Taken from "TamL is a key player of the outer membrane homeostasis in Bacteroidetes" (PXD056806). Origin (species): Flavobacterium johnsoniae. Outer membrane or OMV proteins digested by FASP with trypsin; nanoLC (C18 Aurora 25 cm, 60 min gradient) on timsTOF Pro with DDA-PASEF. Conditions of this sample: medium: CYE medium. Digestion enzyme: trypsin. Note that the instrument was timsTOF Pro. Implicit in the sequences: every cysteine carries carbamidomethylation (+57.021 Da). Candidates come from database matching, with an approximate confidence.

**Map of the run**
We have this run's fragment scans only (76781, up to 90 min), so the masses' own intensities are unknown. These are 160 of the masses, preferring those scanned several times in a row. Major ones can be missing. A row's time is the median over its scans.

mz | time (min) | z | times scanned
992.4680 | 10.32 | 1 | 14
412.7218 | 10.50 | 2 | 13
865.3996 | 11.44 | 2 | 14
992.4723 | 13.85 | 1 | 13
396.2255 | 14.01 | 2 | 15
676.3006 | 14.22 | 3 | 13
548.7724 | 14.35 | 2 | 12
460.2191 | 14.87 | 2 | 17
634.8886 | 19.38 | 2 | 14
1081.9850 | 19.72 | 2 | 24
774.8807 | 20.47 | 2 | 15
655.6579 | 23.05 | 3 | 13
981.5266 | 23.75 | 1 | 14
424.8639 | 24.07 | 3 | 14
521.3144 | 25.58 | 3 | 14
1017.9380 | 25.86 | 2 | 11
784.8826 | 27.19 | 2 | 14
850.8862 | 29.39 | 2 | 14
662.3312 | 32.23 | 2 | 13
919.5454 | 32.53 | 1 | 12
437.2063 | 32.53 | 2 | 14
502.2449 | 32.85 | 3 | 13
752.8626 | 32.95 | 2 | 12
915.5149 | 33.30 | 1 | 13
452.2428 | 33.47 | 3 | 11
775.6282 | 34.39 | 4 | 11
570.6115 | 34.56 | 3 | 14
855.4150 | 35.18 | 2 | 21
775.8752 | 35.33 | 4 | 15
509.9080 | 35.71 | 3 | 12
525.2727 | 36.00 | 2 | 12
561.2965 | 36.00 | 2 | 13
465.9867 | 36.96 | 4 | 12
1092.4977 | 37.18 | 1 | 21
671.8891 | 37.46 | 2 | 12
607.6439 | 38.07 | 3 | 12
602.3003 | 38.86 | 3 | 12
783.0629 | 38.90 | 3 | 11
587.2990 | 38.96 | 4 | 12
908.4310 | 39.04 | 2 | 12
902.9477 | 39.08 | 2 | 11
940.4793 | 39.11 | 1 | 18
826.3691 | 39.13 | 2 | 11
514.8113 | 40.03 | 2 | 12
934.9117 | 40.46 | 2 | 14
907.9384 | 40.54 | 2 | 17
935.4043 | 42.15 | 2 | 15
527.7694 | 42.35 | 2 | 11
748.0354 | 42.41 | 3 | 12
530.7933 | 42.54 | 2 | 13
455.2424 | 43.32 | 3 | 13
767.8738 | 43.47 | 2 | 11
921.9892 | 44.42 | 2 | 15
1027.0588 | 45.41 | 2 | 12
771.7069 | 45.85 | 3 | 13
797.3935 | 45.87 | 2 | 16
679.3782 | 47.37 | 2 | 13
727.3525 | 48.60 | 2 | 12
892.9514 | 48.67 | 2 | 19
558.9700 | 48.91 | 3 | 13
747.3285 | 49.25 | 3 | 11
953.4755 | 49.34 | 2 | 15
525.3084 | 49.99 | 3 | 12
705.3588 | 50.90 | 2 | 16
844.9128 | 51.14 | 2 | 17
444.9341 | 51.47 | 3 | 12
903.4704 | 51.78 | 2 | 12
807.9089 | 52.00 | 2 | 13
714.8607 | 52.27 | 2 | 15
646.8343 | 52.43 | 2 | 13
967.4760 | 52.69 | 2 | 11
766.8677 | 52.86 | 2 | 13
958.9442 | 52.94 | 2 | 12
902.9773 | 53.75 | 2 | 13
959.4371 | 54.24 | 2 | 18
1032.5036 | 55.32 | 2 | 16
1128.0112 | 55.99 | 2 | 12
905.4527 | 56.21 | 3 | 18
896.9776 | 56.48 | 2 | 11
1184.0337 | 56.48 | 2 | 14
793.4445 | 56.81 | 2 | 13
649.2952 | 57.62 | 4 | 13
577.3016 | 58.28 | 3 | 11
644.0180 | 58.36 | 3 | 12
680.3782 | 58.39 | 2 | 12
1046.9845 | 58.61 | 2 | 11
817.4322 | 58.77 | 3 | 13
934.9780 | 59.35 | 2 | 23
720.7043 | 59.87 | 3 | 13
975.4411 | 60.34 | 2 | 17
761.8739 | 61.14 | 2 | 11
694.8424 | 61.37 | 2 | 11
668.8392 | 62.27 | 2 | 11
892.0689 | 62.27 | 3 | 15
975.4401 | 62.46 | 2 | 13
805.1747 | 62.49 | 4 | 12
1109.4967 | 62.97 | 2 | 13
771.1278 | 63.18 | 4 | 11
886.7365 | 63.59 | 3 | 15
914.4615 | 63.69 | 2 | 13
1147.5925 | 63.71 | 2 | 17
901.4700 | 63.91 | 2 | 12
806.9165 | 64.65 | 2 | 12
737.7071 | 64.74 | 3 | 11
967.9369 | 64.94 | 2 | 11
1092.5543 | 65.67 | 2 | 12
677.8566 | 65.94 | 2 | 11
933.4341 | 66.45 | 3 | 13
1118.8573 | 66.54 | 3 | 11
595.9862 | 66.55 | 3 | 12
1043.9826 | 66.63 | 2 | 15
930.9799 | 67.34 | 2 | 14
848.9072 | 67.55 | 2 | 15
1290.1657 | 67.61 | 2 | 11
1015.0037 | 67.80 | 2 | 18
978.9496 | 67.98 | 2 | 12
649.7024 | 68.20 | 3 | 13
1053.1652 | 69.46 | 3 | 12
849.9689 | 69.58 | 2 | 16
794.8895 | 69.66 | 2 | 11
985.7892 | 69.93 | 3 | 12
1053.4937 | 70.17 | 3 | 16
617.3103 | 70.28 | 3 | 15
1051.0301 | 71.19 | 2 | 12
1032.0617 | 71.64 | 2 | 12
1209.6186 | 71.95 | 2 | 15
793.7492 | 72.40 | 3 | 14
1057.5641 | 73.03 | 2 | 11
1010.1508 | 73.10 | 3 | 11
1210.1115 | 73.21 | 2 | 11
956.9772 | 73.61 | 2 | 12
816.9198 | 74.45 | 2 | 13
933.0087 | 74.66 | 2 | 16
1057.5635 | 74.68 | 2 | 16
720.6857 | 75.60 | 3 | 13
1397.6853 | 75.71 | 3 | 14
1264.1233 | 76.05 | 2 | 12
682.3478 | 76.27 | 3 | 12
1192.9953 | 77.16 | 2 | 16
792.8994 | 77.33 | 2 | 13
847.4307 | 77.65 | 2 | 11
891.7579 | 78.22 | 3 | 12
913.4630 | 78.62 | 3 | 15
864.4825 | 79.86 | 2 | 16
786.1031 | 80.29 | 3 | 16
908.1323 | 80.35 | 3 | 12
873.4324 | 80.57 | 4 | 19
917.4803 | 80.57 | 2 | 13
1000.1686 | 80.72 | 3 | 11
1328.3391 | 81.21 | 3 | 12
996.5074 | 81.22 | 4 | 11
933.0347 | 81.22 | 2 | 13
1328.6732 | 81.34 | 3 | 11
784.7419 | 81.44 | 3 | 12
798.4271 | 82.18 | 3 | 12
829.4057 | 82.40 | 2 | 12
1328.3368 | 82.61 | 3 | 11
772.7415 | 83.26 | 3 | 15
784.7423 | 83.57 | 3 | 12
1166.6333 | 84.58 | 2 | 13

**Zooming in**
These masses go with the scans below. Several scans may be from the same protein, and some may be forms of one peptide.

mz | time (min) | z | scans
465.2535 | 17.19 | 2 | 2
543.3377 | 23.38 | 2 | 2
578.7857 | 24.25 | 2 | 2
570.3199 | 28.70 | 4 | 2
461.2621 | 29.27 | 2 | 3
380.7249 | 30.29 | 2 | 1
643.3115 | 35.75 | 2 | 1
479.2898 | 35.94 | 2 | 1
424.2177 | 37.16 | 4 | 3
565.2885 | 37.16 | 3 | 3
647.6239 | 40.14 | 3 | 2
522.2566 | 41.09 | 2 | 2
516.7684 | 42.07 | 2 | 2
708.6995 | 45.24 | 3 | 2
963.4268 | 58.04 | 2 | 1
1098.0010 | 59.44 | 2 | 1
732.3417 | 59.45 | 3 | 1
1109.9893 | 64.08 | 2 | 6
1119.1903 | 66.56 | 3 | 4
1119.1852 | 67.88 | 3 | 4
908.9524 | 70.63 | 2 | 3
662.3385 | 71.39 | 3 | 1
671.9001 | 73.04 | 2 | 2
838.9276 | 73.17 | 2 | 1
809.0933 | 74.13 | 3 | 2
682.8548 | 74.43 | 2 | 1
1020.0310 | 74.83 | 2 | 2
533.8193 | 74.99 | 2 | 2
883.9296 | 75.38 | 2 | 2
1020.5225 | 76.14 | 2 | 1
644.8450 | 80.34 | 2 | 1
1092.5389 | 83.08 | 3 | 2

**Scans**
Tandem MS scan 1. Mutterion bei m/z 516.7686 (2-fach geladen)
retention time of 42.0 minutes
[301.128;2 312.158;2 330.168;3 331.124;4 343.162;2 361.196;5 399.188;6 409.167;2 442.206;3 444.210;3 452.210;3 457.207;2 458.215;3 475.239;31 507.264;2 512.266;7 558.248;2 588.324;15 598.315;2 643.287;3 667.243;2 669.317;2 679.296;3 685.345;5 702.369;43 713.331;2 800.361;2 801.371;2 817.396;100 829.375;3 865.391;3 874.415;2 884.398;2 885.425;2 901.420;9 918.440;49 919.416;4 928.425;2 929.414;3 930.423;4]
Best hit: unidentified
Some peaks fit a peptide that may have been co-isolated: LTDNINWR/2 at m/z 516.27, with 330.168 b3, 361.196 y2, 444.210 b4, 475.239 y3, 588.324 y4, 702.369 y5, 817.396 y6, 918.440 y7

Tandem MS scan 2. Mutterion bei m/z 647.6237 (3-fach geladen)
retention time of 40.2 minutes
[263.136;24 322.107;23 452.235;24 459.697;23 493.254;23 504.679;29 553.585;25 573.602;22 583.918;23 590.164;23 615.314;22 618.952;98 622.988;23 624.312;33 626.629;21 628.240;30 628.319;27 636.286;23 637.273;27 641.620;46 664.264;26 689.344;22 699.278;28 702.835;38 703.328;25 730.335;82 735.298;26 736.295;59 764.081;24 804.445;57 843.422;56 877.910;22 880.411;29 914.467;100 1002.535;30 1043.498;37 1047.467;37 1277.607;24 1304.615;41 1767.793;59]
Best hit: SSM(ox)DQVAYEALDTETHK (0.99)
Source protein: YceI-like domain-containing protein (SAMN05444388_101122, A0A1M5FVA0)
Fragment assignments: 615.314 y5, 730.335 y6, 843.422 y7, 914.467 y8, 1043.498 y9, 1277.607 y11, 322.107 b3, 664.264 b6, 735.298 b7, 641.620 precursor-18(3+)

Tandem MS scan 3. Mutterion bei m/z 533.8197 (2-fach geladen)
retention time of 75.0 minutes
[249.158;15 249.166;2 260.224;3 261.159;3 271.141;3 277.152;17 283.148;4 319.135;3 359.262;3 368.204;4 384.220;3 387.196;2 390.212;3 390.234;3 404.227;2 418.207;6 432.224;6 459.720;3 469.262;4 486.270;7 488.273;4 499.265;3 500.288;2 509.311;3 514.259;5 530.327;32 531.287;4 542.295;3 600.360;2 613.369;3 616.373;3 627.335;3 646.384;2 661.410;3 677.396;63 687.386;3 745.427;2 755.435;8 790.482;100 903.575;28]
Best hit: YLIFGNVLK (0.99)
Source protein: argininosuccinate synthase (Fjoh_3435, A5FEC7)
Fragment assignments: 359.262 y3, 530.327 y5, 677.396 y6, 790.482 y7, 903.575 y8, 277.152 b2, 390.234 b3, 249.158 a2, 261.159 internal-IF, 271.141 internal-GNV, 384.220 internal-GNVL, 418.207 internal-FGNV, 432.224 internal-IFGN

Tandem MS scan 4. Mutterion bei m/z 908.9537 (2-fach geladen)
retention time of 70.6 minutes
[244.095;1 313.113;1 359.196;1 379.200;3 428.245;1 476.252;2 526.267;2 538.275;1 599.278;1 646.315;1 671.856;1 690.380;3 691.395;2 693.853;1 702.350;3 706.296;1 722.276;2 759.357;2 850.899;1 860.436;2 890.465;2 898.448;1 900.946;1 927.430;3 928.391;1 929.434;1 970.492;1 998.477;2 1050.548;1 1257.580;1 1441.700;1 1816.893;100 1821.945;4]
Best hit: VTVDKFEASAGWFMTK (0.90)
Source protein: Porin (Fjoh_1779, A5FJ03)
Fragment assignments: 379.200 y3, 526.267 y4, 927.430 y8, 998.477 y9, 759.357 y13(2+), 690.380 b6, 890.465 b8, 646.315 b12(2+), 850.899 y15-17(2+), 1816.893 precursor

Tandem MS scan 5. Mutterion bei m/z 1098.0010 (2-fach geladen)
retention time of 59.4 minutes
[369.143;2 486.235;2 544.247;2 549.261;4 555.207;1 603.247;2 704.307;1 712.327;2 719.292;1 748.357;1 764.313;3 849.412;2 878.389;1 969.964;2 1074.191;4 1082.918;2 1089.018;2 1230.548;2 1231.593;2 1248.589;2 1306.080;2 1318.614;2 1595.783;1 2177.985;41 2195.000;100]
Best hit: QEEVDYLAQNGVHYSWEK (0.60)
Source protein: argininosuccinate synthase (Fjoh_3435, A5FEC7), if the peptide is right
Fragment assignments: 549.261 y4, 712.327 y5, 1318.614 y11, 764.313 b6, 369.143 b3-18, 1230.548 b11-17, 1089.018 precursor-18(2+), 2195.000 precursor

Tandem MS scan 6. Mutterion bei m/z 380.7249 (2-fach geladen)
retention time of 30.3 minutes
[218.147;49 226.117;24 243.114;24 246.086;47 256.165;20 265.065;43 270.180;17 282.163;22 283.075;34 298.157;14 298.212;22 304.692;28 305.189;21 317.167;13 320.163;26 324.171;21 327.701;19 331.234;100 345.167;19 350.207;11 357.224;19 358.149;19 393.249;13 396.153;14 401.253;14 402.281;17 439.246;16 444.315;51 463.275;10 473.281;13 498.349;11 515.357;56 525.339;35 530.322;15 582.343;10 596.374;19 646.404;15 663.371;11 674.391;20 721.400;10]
Best hit: NMALIAK (0.99)
Source protein: Two component transcriptional regulator, LuxR family (SAMN05444388_101114, A0A1M5FV01)
Fragment assignments: 218.147 y2, 331.234 y3, 444.315 y4, 515.357 y5, 646.404 y6, 298.212 internal-ALI

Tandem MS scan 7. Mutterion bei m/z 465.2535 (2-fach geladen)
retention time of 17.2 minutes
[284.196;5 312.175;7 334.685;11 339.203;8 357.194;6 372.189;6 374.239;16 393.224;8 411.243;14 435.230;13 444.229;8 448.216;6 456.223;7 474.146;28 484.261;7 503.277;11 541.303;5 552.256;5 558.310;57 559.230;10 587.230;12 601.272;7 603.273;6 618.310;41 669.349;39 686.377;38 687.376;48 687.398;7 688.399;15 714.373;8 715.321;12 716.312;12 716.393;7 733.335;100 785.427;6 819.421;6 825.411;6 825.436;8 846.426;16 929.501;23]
Best hit: SGVQFVHR (0.99)
Source protein: Heme A synthase (ctaA, A5FA69)
Fragment assignments: 312.175 y2, 411.243 y3, 558.310 y4, 686.377 y5, 785.427 y6, 393.224 y6(2+), 372.189 b4, 618.310 b6, 669.349 y5-17, 825.436 y7-17

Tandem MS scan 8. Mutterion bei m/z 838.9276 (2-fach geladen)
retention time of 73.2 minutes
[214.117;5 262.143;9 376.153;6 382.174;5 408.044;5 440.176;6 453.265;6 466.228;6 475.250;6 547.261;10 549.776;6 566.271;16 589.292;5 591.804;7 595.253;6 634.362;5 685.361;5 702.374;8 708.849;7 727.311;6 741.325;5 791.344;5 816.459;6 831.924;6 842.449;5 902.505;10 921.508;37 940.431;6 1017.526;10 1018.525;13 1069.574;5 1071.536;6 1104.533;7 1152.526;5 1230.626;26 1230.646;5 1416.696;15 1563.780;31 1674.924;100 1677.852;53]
Best hit: IFGENVDSIINNVDK (0.99)
Source protein: Sodium/hydrogen exchanger (Fjoh_4708, A5FAS1)
Fragment assignments: 262.143 y2, 475.250 y4, 589.292 y5, 702.374 y6, 902.505 y8, 1017.526 y9, 1230.626 y11, 1416.696 y13, 708.849 y13(2+), 1563.780 y14, 685.361 y6-17, 1071.536 b10-17, 1018.525 y9 13C

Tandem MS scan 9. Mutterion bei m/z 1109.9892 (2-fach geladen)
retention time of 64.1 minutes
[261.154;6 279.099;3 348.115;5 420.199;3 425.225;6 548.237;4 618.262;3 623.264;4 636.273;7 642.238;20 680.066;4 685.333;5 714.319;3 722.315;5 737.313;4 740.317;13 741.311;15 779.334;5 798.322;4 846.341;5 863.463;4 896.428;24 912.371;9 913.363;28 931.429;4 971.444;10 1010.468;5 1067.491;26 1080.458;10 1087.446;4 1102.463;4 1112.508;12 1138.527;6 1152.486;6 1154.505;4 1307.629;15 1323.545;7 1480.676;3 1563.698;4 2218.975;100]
Best hit: DYSQ(deam)FVGDPAAGNPNNFYGGK (0.95)
Source protein: Porin (Fjoh_1779, A5FJ03)
Fragment assignments: 261.154 y3, 685.333 y6, 896.428 y8, 1010.468 y9, 1067.491 y10, 1138.527 y11, 279.099 b2, 642.238 b5, 741.311 b6, 798.322 b7, 913.363 b8, 1152.486 b11, 1323.545 b13, 348.115 b3-18, 2218.975 precursor, 636.273 internal-PNNFY

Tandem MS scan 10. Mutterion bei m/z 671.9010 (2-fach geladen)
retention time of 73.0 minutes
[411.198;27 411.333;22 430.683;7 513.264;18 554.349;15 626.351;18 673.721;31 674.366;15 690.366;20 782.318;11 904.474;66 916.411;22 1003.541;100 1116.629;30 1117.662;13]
Best hit: LILVDVQGLTGSK (0.90)
Source protein: PH domain-containing protein (SAMN05444388_103207, A0A1M5KTL5)
Fragment assignments: 690.366 y7, 904.474 y9, 1003.541 y10, 1116.629 y11, 554.349 b5

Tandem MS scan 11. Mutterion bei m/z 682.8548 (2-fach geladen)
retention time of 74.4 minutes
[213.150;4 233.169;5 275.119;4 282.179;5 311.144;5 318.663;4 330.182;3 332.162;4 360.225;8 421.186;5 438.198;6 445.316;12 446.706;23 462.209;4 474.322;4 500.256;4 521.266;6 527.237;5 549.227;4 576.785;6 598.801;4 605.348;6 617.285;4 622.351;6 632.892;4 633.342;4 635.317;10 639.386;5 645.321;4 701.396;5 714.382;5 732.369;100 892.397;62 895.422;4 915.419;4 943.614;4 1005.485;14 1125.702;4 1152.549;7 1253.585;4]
Best hit: LVFICPPFSER (0.99)
Source protein: Sodium/hydrogen exchanger (Fjoh_4708, A5FAS1)
Fragment assignments: 635.317 y5, 732.369 y6, 892.397 y7, 446.706 y7(2+), 1005.485 y8, 1152.549 y9, 576.785 y9(2+), 360.225 b3, 633.342 b5, 605.348 a5, 332.162 internal-PFS

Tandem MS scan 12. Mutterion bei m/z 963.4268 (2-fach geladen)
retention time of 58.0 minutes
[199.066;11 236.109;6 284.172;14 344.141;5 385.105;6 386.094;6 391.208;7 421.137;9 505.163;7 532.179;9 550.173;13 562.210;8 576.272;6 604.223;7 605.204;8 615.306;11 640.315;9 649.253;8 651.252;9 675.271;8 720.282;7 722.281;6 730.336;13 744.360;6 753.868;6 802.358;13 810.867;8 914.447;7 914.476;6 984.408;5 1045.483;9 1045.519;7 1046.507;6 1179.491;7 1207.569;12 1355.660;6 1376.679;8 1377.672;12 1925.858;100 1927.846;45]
Against scan 2, this peptide measures about 15.01 Da lighter. Shared peaks include scan 2's y5, y6 and y8. Shifted by that mass: scan 2's b6 to 649.253, b7 to 720.282.
Best hit: SSMDQ(deam)VAYEALDTETHK (0.99)
Source protein: YceI-like domain-containing protein (SAMN05444388_101122, A0A1M5FVA0)
Fragment assignments: 284.172 y2, 615.306 y5, 730.336 y6, 914.447 y8, 1376.679 y12, 810.867 y14(2+), 421.137 b4, 550.173 b5, 649.253 b6, 720.282 b7, 744.360 y13-18(2+), 802.358 y14-17(2+), 532.179 b5-18, 1179.491 b11-17, 344.141 internal-DQ(deam)V, 1377.672 y12 13C

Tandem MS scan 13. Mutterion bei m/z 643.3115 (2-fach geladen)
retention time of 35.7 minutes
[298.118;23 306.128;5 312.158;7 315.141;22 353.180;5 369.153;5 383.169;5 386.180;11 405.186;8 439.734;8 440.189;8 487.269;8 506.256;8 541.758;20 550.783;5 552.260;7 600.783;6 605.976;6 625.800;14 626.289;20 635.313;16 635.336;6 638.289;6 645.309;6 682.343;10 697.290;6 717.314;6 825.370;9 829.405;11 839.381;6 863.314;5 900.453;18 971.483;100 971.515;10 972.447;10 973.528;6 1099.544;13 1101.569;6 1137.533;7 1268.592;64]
Best hit: WQAAFDEYKK (0.99)
Source protein: Heme A synthase (ctaA, A5FA69)
Fragment assignments: 682.343 y5, 829.405 y6, 900.453 y7, 971.483 y8, 1099.544 y9, 315.141 b2, 386.180 b3, 541.758 y9-17(2+), 298.118 b2-17, 369.153 b3-17, 440.189 b4-17

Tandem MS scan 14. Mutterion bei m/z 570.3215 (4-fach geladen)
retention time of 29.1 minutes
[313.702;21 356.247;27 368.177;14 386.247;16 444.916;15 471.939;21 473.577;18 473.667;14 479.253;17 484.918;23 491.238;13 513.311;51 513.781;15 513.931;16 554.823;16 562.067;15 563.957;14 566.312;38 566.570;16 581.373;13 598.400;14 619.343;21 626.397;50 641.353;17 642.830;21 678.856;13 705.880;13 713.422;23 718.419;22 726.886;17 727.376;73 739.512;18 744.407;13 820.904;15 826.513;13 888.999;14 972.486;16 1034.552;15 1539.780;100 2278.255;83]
Best hit: KDEKPLILVTN(deam)DDGILAPGIR (0.50)
Source protein: 5'-nucleotidase SurE (surE, A5FK02), if the peptide is right
Fragment assignments: 513.311 y5, 626.397 y6, 313.702 y6(2+), 513.781 y10(2+), 1539.780 b14, 513.931 b14(3+), 2278.255 precursor

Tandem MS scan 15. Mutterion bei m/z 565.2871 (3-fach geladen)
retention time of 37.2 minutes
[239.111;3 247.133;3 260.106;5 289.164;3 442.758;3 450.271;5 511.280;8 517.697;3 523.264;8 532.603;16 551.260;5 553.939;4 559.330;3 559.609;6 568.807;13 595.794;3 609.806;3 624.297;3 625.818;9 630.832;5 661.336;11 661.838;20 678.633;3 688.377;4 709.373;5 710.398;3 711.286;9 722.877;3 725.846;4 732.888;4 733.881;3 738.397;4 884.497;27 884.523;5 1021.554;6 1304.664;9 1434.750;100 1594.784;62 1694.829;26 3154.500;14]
Best hit: VCLADNHPVTHFGVK (0.99)
Source protein: Two component transcriptional regulator, LuxR family (SAMN05444388_101114, A0A1M5FV01)
Fragment assignments: 450.271 y4, 688.377 y6, 884.497 y8, 442.758 y8(2+), 1021.554 y9, 511.280 y9(2+), 625.818 y11(2+), 661.336 y12(2+), 1434.750 y13, 1594.784 y14, 260.106 b2, 559.609 precursor-17(3+)

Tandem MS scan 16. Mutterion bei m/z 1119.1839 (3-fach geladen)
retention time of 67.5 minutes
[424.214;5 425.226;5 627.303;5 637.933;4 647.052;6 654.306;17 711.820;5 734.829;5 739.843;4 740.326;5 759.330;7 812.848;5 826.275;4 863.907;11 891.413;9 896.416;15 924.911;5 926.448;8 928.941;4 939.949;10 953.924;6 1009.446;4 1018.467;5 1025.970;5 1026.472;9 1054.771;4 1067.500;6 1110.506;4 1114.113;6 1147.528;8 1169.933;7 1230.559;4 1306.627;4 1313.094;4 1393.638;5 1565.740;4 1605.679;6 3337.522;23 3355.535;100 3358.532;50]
Best hit: LN(deam)YVNQNYKDYSQFVGDPAAGNPNNFYGGK (0.15); alternatively LNYVN(deam)QNYKDYSQFVGDPAAGNPNNFYGGK (0.15); alternatively LNYVNQN(deam)YKDYSQFVGDPAAGNPNNFYGGK (0.10); alternatively LNYVNQ(deam)NYKDYSQFVGDPAAGNPNNFYGGK (0.10)
The fragments leave the site open.
Source protein: Porin (Fjoh_1779, A5FJ03), if the peptide is right
Fragment assignments, taking the likeliest candidate: 424.214 y4, 896.416 y8, 1067.500 y10, 1306.627 y13, 739.843 y15(2+), 627.303 b10(2+), 1230.559 b22(2+), 3355.535 precursor

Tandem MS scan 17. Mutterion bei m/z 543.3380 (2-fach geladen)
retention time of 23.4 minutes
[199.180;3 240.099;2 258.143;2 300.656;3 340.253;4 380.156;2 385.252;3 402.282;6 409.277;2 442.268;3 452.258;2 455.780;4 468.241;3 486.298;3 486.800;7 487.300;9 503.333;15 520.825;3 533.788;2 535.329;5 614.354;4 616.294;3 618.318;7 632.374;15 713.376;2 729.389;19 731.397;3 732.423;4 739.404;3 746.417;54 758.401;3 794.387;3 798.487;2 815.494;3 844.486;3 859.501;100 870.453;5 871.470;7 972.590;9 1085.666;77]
Best hit: IIINETVRK (0.99)
Source protein: Two component transcriptional regulator, LuxR family (SAMN05444388_101114, A0A1M5FV01)
Fragment assignments: 402.282 y3, 503.333 y4, 632.374 y5, 746.417 y6, 859.501 y7, 972.590 y8, 486.800 y8(2+), 340.253 b3, 385.252 y3-17, 486.298 y4-17, 614.354 y5-18, 729.389 y6-17, 199.180 a2, 1085.666 precursor

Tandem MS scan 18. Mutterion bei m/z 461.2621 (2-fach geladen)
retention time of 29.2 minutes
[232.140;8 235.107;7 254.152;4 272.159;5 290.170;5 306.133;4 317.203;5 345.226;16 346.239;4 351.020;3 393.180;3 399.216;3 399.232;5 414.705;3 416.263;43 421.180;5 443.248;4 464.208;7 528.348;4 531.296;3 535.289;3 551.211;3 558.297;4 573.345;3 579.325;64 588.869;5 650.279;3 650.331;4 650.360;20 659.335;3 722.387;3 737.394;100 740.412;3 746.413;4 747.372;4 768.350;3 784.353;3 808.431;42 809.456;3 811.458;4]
Best hit: LASAYAIGR (0.99)
Source protein: argininosuccinate synthase (Fjoh_3435, A5FEC7)
Fragment assignments: 232.140 y2, 345.226 y3, 416.263 y4, 579.325 y5, 290.170 y5(2+), 650.360 y6, 737.394 y7, 808.431 y8, 272.159 b3, 399.232 y4-17, 254.152 b3-18, 235.107 internal-AY

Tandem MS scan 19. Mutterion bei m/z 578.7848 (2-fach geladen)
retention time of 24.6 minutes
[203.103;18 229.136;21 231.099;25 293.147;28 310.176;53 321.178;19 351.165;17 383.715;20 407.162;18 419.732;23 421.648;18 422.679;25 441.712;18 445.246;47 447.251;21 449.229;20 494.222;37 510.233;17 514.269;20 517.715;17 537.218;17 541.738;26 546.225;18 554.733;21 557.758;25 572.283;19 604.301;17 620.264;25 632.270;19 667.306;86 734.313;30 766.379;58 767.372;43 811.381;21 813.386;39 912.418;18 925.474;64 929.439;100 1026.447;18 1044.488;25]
Best hit: LNYVNQN(deam)YK (0.75); alternatively LNYVN(deam)QNYK (0.15); alternatively LNYVNQ(deam)NYK (0.10)
The fragments leave the site open.
Source protein: Porin (Fjoh_1779, A5FJ03)
Fragment assignments, taking the likeliest candidate: 310.176 y2, 667.306 y5, 766.379 y6, 929.439 y7, 604.301 b5, 293.147 y2-17, 912.418 y7-17, 1026.447 y8-17

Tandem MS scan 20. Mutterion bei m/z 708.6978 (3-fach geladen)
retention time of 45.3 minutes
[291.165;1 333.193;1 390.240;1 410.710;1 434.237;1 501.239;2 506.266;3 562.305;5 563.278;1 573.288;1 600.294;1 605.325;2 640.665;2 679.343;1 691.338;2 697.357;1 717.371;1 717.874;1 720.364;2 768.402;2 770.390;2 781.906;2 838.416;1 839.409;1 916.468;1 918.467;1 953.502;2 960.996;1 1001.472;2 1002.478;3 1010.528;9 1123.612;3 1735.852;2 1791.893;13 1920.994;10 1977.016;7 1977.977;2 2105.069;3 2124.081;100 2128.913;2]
Best hit: FGKTEQFYLGGKYNTVSGK (0.99)
Source protein: Porin (Fjoh_1779, A5FJ03)
Fragment assignments: 291.165 y3, 390.240 y4, 605.325 y6, 768.402 y7, 953.502 y9, 1010.528 y10, 1123.612 y11, 562.305 y11(2+), 717.371 y13(2+), 1791.893 y16, 640.665 y17(3+), 1977.016 y18, 333.193 b3, 434.237 b4, 563.278 b5, 691.338 b6, 838.416 b7, 1001.472 b8, 501.239 b8(2+), 960.996 b17(2+), 1977.977 b18, 410.710 b7-18(2+), 2124.081 precursor, 717.874 y13(2+) 13C, 1002.478 b8 13C

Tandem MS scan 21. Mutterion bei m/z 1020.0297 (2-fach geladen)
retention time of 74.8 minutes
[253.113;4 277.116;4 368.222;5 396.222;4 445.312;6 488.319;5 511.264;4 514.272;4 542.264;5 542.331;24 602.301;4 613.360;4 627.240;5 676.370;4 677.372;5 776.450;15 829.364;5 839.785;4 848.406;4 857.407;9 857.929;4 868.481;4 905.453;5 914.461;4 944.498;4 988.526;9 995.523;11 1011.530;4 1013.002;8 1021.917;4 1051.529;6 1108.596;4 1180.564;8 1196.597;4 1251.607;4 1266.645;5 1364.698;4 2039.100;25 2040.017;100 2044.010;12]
Best hit: IVIFSDLAEQM(ox)YAPNAIK (0.90)
Source protein: Two component transcriptional regulator, LuxR family (SAMN05444388_101114, A0A1M5FV01)
Fragment assignments: 542.331 y5, 613.360 y6, 1051.529 y9, 1180.564 y10, 1251.607 y11, 1364.698 y12, 857.407 y15(2+), 988.526 b9, 848.406 y15-18(2+), 905.453 y16-17(2+), 1011.530 precursor-17(2+), 396.222 internal-PNAI

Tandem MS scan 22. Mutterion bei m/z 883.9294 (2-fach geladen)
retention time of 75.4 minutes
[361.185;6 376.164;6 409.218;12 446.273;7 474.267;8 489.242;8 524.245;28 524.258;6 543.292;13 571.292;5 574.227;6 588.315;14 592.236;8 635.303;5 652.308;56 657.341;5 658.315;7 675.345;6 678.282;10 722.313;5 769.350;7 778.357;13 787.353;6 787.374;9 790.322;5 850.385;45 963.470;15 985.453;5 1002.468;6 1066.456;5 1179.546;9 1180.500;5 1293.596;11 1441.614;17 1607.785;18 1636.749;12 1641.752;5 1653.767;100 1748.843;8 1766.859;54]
Best hit: no peptide assigned

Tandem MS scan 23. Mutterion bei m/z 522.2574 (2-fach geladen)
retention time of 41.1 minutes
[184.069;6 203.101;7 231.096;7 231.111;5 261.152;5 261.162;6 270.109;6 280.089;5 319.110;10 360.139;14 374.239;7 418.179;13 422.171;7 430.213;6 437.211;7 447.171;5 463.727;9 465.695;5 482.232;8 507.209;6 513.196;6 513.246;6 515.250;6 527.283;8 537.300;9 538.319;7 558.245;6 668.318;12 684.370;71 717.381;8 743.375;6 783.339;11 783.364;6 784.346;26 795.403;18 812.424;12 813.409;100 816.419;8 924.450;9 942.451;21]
Best hit: TEQ(deam)FYLGGK (0.99)
Source protein: Porin (Fjoh_1779, A5FJ03)
Fragment assignments: 261.152 y3, 374.239 y4, 537.300 y5, 684.370 y6, 813.409 y7, 942.451 y8, 231.096 b2, 360.139 b3, 507.209 b4, 924.450 y8-18, 203.101 a2, 513.246 precursor-18(2+)

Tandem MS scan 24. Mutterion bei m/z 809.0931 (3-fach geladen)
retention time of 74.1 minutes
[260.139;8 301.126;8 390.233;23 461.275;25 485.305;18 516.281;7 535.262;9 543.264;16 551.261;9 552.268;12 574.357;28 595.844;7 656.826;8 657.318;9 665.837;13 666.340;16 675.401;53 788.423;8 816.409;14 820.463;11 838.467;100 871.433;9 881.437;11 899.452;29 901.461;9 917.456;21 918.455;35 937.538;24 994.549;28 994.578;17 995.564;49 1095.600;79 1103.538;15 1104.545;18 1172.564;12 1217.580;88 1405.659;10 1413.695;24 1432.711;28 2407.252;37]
Best hit: SAVKVDDTTWNLTGVYTIAGVSK (0.99)
Source protein: YceI-like domain-containing protein (SAMN05444388_101122, A0A1M5FVA0)
Fragment assignments: 390.233 y4, 461.275 y5, 574.357 y6, 675.401 y7, 838.467 y8, 937.538 y9, 994.549 y10, 1095.600 y11, 485.305 b5, 816.409 b8, 917.456 b9, 1103.538 b10, 552.268 b10(2+), 1217.580 b11, 665.837 b12(2+), 820.463 y8-18, 595.844 y12-18(2+), 899.452 b9-18, 543.264 b10-18(2+), 656.826 b12-18(2+), 657.318 b12-17(2+), 1413.695 b13-18, 666.340 b12(2+) 13C, 1104.545 b10 13C

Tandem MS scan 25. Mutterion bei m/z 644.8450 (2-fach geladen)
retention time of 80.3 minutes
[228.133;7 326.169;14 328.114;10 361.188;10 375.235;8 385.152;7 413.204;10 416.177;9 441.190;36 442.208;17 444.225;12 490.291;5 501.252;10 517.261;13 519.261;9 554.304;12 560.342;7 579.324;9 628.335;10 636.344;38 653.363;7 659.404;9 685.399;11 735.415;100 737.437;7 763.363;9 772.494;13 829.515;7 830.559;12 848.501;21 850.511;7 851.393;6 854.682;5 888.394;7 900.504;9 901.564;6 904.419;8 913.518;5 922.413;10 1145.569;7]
Best hit: (pyro)-QTDLIVFNLSR (0.99)
Source protein: Sodium/hydrogen exchanger (Fjoh_4708, A5FAS1)
Fragment assignments: 375.235 y3, 636.344 y5, 735.415 y6, 848.501 y7, 328.114 b3, 228.133 internal-NL, 361.188 internal-VFN

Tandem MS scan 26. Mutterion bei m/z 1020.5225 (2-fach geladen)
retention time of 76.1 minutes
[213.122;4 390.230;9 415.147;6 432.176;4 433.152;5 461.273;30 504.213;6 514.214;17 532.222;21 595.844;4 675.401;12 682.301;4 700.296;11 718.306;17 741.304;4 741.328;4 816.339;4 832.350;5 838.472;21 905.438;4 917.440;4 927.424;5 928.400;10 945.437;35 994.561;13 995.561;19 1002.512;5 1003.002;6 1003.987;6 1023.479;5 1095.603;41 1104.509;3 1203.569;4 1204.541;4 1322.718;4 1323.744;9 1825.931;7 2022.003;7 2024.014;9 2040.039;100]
Against scan 24, the neutral mass is about 385.23 Da lighter. Shared peaks include scan 24's y4, y5, y7, y8, y10 and y11. Shifted by that mass: that scan's b9 to 532.222 (b5 here), b10 to 718.306 (b6 here), b11 to 832.350 (b7 here).
Best hit: VDDTTWNLTGVYTIAGVSK (0.99)
Source protein: YceI-like domain-containing protein (SAMN05444388_101122, A0A1M5FVA0)
Fragment assignments: 390.230 y4, 461.273 y5, 675.401 y7, 838.472 y8, 994.561 y10, 1095.603 y11, 1322.718 y13, 1825.931 y17, 532.222 b5, 718.306 b6, 832.350 b7, 945.437 b8, 595.844 y12-18(2+), 514.214 b5-18, 700.296 b6-18, 927.424 b8-18, 928.400 b8-17, 917.440 a8, 2040.039 precursor

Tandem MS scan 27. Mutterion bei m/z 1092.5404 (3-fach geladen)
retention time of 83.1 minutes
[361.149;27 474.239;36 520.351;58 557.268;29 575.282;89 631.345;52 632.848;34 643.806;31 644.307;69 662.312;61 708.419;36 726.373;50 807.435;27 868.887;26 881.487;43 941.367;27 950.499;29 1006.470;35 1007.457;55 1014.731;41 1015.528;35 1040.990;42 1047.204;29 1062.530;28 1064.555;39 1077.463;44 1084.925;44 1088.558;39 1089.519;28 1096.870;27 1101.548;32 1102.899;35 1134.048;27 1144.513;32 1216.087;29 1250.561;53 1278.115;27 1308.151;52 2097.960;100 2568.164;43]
Best hit: unassigned
Some peaks fit a peptide that may have been co-isolated: GTMALTSPSCTSFSSPIVWSINNQGMFILK/3 at m/z 1092.20, with 474.239 b5, 520.351 y4, 575.282 b6, 1064.555 y9, 2097.960 b20

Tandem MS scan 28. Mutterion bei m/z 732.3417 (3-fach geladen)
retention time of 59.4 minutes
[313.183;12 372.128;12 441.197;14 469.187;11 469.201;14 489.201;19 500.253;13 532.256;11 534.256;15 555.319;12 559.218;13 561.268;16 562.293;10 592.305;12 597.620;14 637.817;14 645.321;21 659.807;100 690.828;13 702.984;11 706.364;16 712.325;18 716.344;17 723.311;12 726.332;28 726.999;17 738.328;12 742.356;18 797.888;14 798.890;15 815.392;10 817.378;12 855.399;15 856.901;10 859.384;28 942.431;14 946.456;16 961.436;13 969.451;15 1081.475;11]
Best hit: QEEVDYLAQNGVHYSWEK (0.90)
Source protein: argininosuccinate synthase (Fjoh_3435, A5FEC7)
Fragment assignments: 712.325 y5, 659.807 y11(2+), 716.344 y12(2+), 797.888 y13(2+), 855.399 y14(2+), 969.451 y16(2+), 742.356 b13(2+), 469.187 b4-17, 859.384 b7-18, 726.332 precursor-18(3+), 313.183 internal-LAQ

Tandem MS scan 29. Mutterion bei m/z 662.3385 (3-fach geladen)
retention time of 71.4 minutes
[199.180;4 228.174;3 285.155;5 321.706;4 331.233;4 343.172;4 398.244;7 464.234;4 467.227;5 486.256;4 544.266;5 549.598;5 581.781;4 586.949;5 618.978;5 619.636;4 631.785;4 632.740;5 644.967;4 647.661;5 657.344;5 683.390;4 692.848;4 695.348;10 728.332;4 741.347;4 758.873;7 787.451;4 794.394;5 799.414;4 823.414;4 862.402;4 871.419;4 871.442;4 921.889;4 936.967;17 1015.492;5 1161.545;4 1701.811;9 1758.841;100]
Best hit: ILGNAQNIFSSVNKLDHD (0.90)
Source protein: argininosuccinate synthase (Fjoh_3435, A5FEC7)
Fragment assignments: 741.347 y6, 464.234 y8(2+), 1161.545 y10, 758.873 y13(2+), 794.394 y14(2+), 1701.811 y15, 1758.841 y16, 586.949 y16(3+), 398.244 b4, 871.419 y16-17(2+), 199.180 a2, 285.155 internal-LGN

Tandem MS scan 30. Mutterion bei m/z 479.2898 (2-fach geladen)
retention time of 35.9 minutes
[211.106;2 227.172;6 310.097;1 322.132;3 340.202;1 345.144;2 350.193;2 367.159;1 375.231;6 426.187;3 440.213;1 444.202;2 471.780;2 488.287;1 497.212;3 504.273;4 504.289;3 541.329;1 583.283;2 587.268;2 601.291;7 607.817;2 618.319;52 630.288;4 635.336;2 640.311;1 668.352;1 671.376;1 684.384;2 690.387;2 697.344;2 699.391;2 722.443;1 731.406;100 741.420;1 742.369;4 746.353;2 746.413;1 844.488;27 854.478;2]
Against scan 17, this peptide measures about 128.10 Da lighter. Shifted by that mass: that scan's y4 to 375.231 (y3 here), y5 to 504.273 (y4 here), y6 to 618.319 (y5 here), y7 to 731.406 (y6 here), y8 to 844.488 (y7 here).
Best hit: IIINETVR (0.99)
Source protein: Two component transcriptional regulator, LuxR family (SAMN05444388_101114, A0A1M5FV01)
Fragment assignments: 375.231 y3, 504.273 y4, 618.319 y5, 731.406 y6, 844.488 y7, 227.172 b2, 684.384 b6, 601.291 y5-17, 444.202 internal-NETV

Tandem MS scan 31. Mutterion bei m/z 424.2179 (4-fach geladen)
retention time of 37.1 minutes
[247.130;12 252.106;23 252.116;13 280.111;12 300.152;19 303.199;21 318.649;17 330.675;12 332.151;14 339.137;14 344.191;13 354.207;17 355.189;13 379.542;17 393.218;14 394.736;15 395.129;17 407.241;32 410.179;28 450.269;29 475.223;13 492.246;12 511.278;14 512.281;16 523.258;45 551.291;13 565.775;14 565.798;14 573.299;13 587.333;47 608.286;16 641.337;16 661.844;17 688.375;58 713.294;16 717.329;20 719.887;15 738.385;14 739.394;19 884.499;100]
Same neutral mass as scan 15, in a different charge state and at about the same time. The peaks in common include that scan's y4, y6, y8 and y9(2+).
Best hit: VCLADNHPVTHFGVK (0.90)
Source protein: Two component transcriptional regulator, LuxR family (SAMN05444388_101114, A0A1M5FV01)
Fragment assignments: 303.199 y3, 450.269 y4, 587.333 y5, 688.375 y6, 884.499 y8, 511.278 y9(2+), 300.152 internal-LAD

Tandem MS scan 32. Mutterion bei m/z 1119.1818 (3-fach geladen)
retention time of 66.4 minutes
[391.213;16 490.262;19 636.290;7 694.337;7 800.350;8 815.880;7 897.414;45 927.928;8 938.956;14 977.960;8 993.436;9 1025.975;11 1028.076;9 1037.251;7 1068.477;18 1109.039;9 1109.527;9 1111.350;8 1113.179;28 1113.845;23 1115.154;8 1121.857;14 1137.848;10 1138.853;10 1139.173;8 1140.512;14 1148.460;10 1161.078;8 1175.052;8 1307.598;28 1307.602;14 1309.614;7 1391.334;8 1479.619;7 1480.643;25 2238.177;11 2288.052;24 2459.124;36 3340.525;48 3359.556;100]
Best hit: LNYVNQNYKDYSQFVGDPAAGNPNN(deam)FYGGK (0.20); alternatively LNYVNQNYKDYSQFVGDPAAGNPN(deam)NFYGGK (0.20)
The fragments leave the site open.
Source protein: Porin (Fjoh_1779, A5FJ03), if the peptide is right
Fragment assignments, taking the likeliest candidate: 800.350 y7, 897.414 y8, 1068.477 y10, 1307.602 y13, 490.262 b4, 815.880 b13(2+), 938.956 b15(2+), 2288.052 b20, 2459.124 b22, 1113.179 precursor-18(3+)

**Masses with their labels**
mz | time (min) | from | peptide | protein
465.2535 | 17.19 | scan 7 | SGVQFVHR | ctaA
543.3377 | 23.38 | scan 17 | IIINETVRK | Two component transcriptional regulator, LuxR family (A0A1M5FV01)
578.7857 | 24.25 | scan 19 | LNYVNQN(deam)YK (site uncertain) | Porin (A5FJ03)
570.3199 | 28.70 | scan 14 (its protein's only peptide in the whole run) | KDEKPLILVTN(deam)DDGILAPGIR (only a guess) | surE, if the peptide is right (rests on one peptide)
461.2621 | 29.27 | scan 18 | LASAYAIGR | argininosuccinate synthase (A5FEC7)
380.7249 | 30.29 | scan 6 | NMALIAK | Two component transcriptional regulator, LuxR family (A0A1M5FV01)
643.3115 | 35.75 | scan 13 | WQAAFDEYKK | ctaA
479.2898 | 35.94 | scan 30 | IIINETVR | Two component transcriptional regulator, LuxR family (A0A1M5FV01)
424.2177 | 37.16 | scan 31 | VCLADNHPVTHFGVK | Two component transcriptional regulator, LuxR family (A0A1M5FV01)
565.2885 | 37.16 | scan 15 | VCLADNHPVTHFGVK | Two component transcriptional regulator, LuxR family (A0A1M5FV01)
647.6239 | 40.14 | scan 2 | SSM(ox)DQVAYEALDTETHK | YceI-like domain-containing protein (A0A1M5FVA0)
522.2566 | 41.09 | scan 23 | TEQ(deam)FYLGGK | Porin (A5FJ03)
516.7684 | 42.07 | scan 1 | unlabelled | -
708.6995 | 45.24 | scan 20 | FGKTEQFYLGGKYNTVSGK | Porin (A5FJ03)
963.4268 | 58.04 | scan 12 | SSMDQ(deam)VAYEALDTETHK | YceI-like domain-containing protein (A0A1M5FVA0)
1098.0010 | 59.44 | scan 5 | QEEVDYLAQNGVHYSWEK (uncertain) | argininosuccinate synthase (A5FEC7), if the peptide is right
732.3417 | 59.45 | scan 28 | QEEVDYLAQNGVHYSWEK | argininosuccinate synthase (A5FEC7)
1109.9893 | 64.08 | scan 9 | DYSQ(deam)FVGDPAAGNPNNFYGGK | Porin (A5FJ03)
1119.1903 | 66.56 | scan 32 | LNYVNQNYKDYSQFVGDPAAGNPNN(deam)FYGGK (only a guess) | Porin (A5FJ03), if the peptide is right
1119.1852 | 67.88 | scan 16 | LN(deam)YVNQNYKDYSQFVGDPAAGNPNNFYGGK (only a guess) | Porin (A5FJ03), if the peptide is right
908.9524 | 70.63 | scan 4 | VTVDKFEASAGWFMTK | Porin (A5FJ03)
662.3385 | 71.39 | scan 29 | ILGNAQNIFSSVNKLDHD | argininosuccinate synthase (A5FEC7)
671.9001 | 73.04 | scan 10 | LILVDVQGLTGSK | PH domain-containing protein (A0A1M5KTL5)
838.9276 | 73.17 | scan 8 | IFGENVDSIINNVDK | Sodium/hydrogen exchanger (A5FAS1)
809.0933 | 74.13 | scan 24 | SAVKVDDTTWNLTGVYTIAGVSK | YceI-like domain-containing protein (A0A1M5FVA0)
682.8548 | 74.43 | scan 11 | LVFICPPFSER | Sodium/hydrogen exchanger (A5FAS1)
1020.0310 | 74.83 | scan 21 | IVIFSDLAEQM(ox)YAPNAIK | Two component transcriptional regulator, LuxR family (A0A1M5FV01)
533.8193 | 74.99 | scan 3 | YLIFGNVLK | argininosuccinate synthase (A5FEC7)
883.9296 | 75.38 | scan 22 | unlabelled | -
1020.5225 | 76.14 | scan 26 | VDDTTWNLTGVYTIAGVSK | YceI-like domain-containing protein (A0A1M5FVA0)
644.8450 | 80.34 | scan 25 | (pyro)-QTDLIVFNLSR | Sodium/hydrogen exchanger (A5FAS1)
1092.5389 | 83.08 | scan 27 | unlabelled | -

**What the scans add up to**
- Scans 2, 12, 24 and 26: 3 peptides of YceI-like domain-containing protein (SAMN05444388_101122, A0A1M5FVA0). These scans cover residues 86-102 and 110-132 of its 187 residues.
- Scans 3, 18, 28 and 29: 4 peptides of argininosuccinate synthase (Fjoh_3435, A5FEC7). These scans cover residues 75-83, 153-170, 242-250 and 380-397 of its 397 residues. Scan 5 may belong here too.
- Scans 4, 9, 19, 20 and 23: 5 peptides of Porin (Fjoh_1779, A5FJ03). These scans cover residues 394-412, 421-436 and 442-471 of its 483 residues. Scans 16 and 32 may belong here too.
- Scans 6, 15, 17, 21, 30 and 31: 5 peptides of Two component transcriptional regulator, LuxR family (SAMN05444388_101114, A0A1M5FV01). These scans cover residues 4-18, 78-95 and 123-138 of its 209 residues.
- Scans 7 and 13: 2 peptides of Heme A synthase (ctaA, A5FA69). These scans cover residues 56-65 and 254-261 of its 341 residues.
- Scans 8, 11 and 25: 3 peptides of Sodium/hydrogen exchanger (Fjoh_4708, A5FAS1). These scans cover residues 525-539, 556-566 and 633-643 of its 715 residues.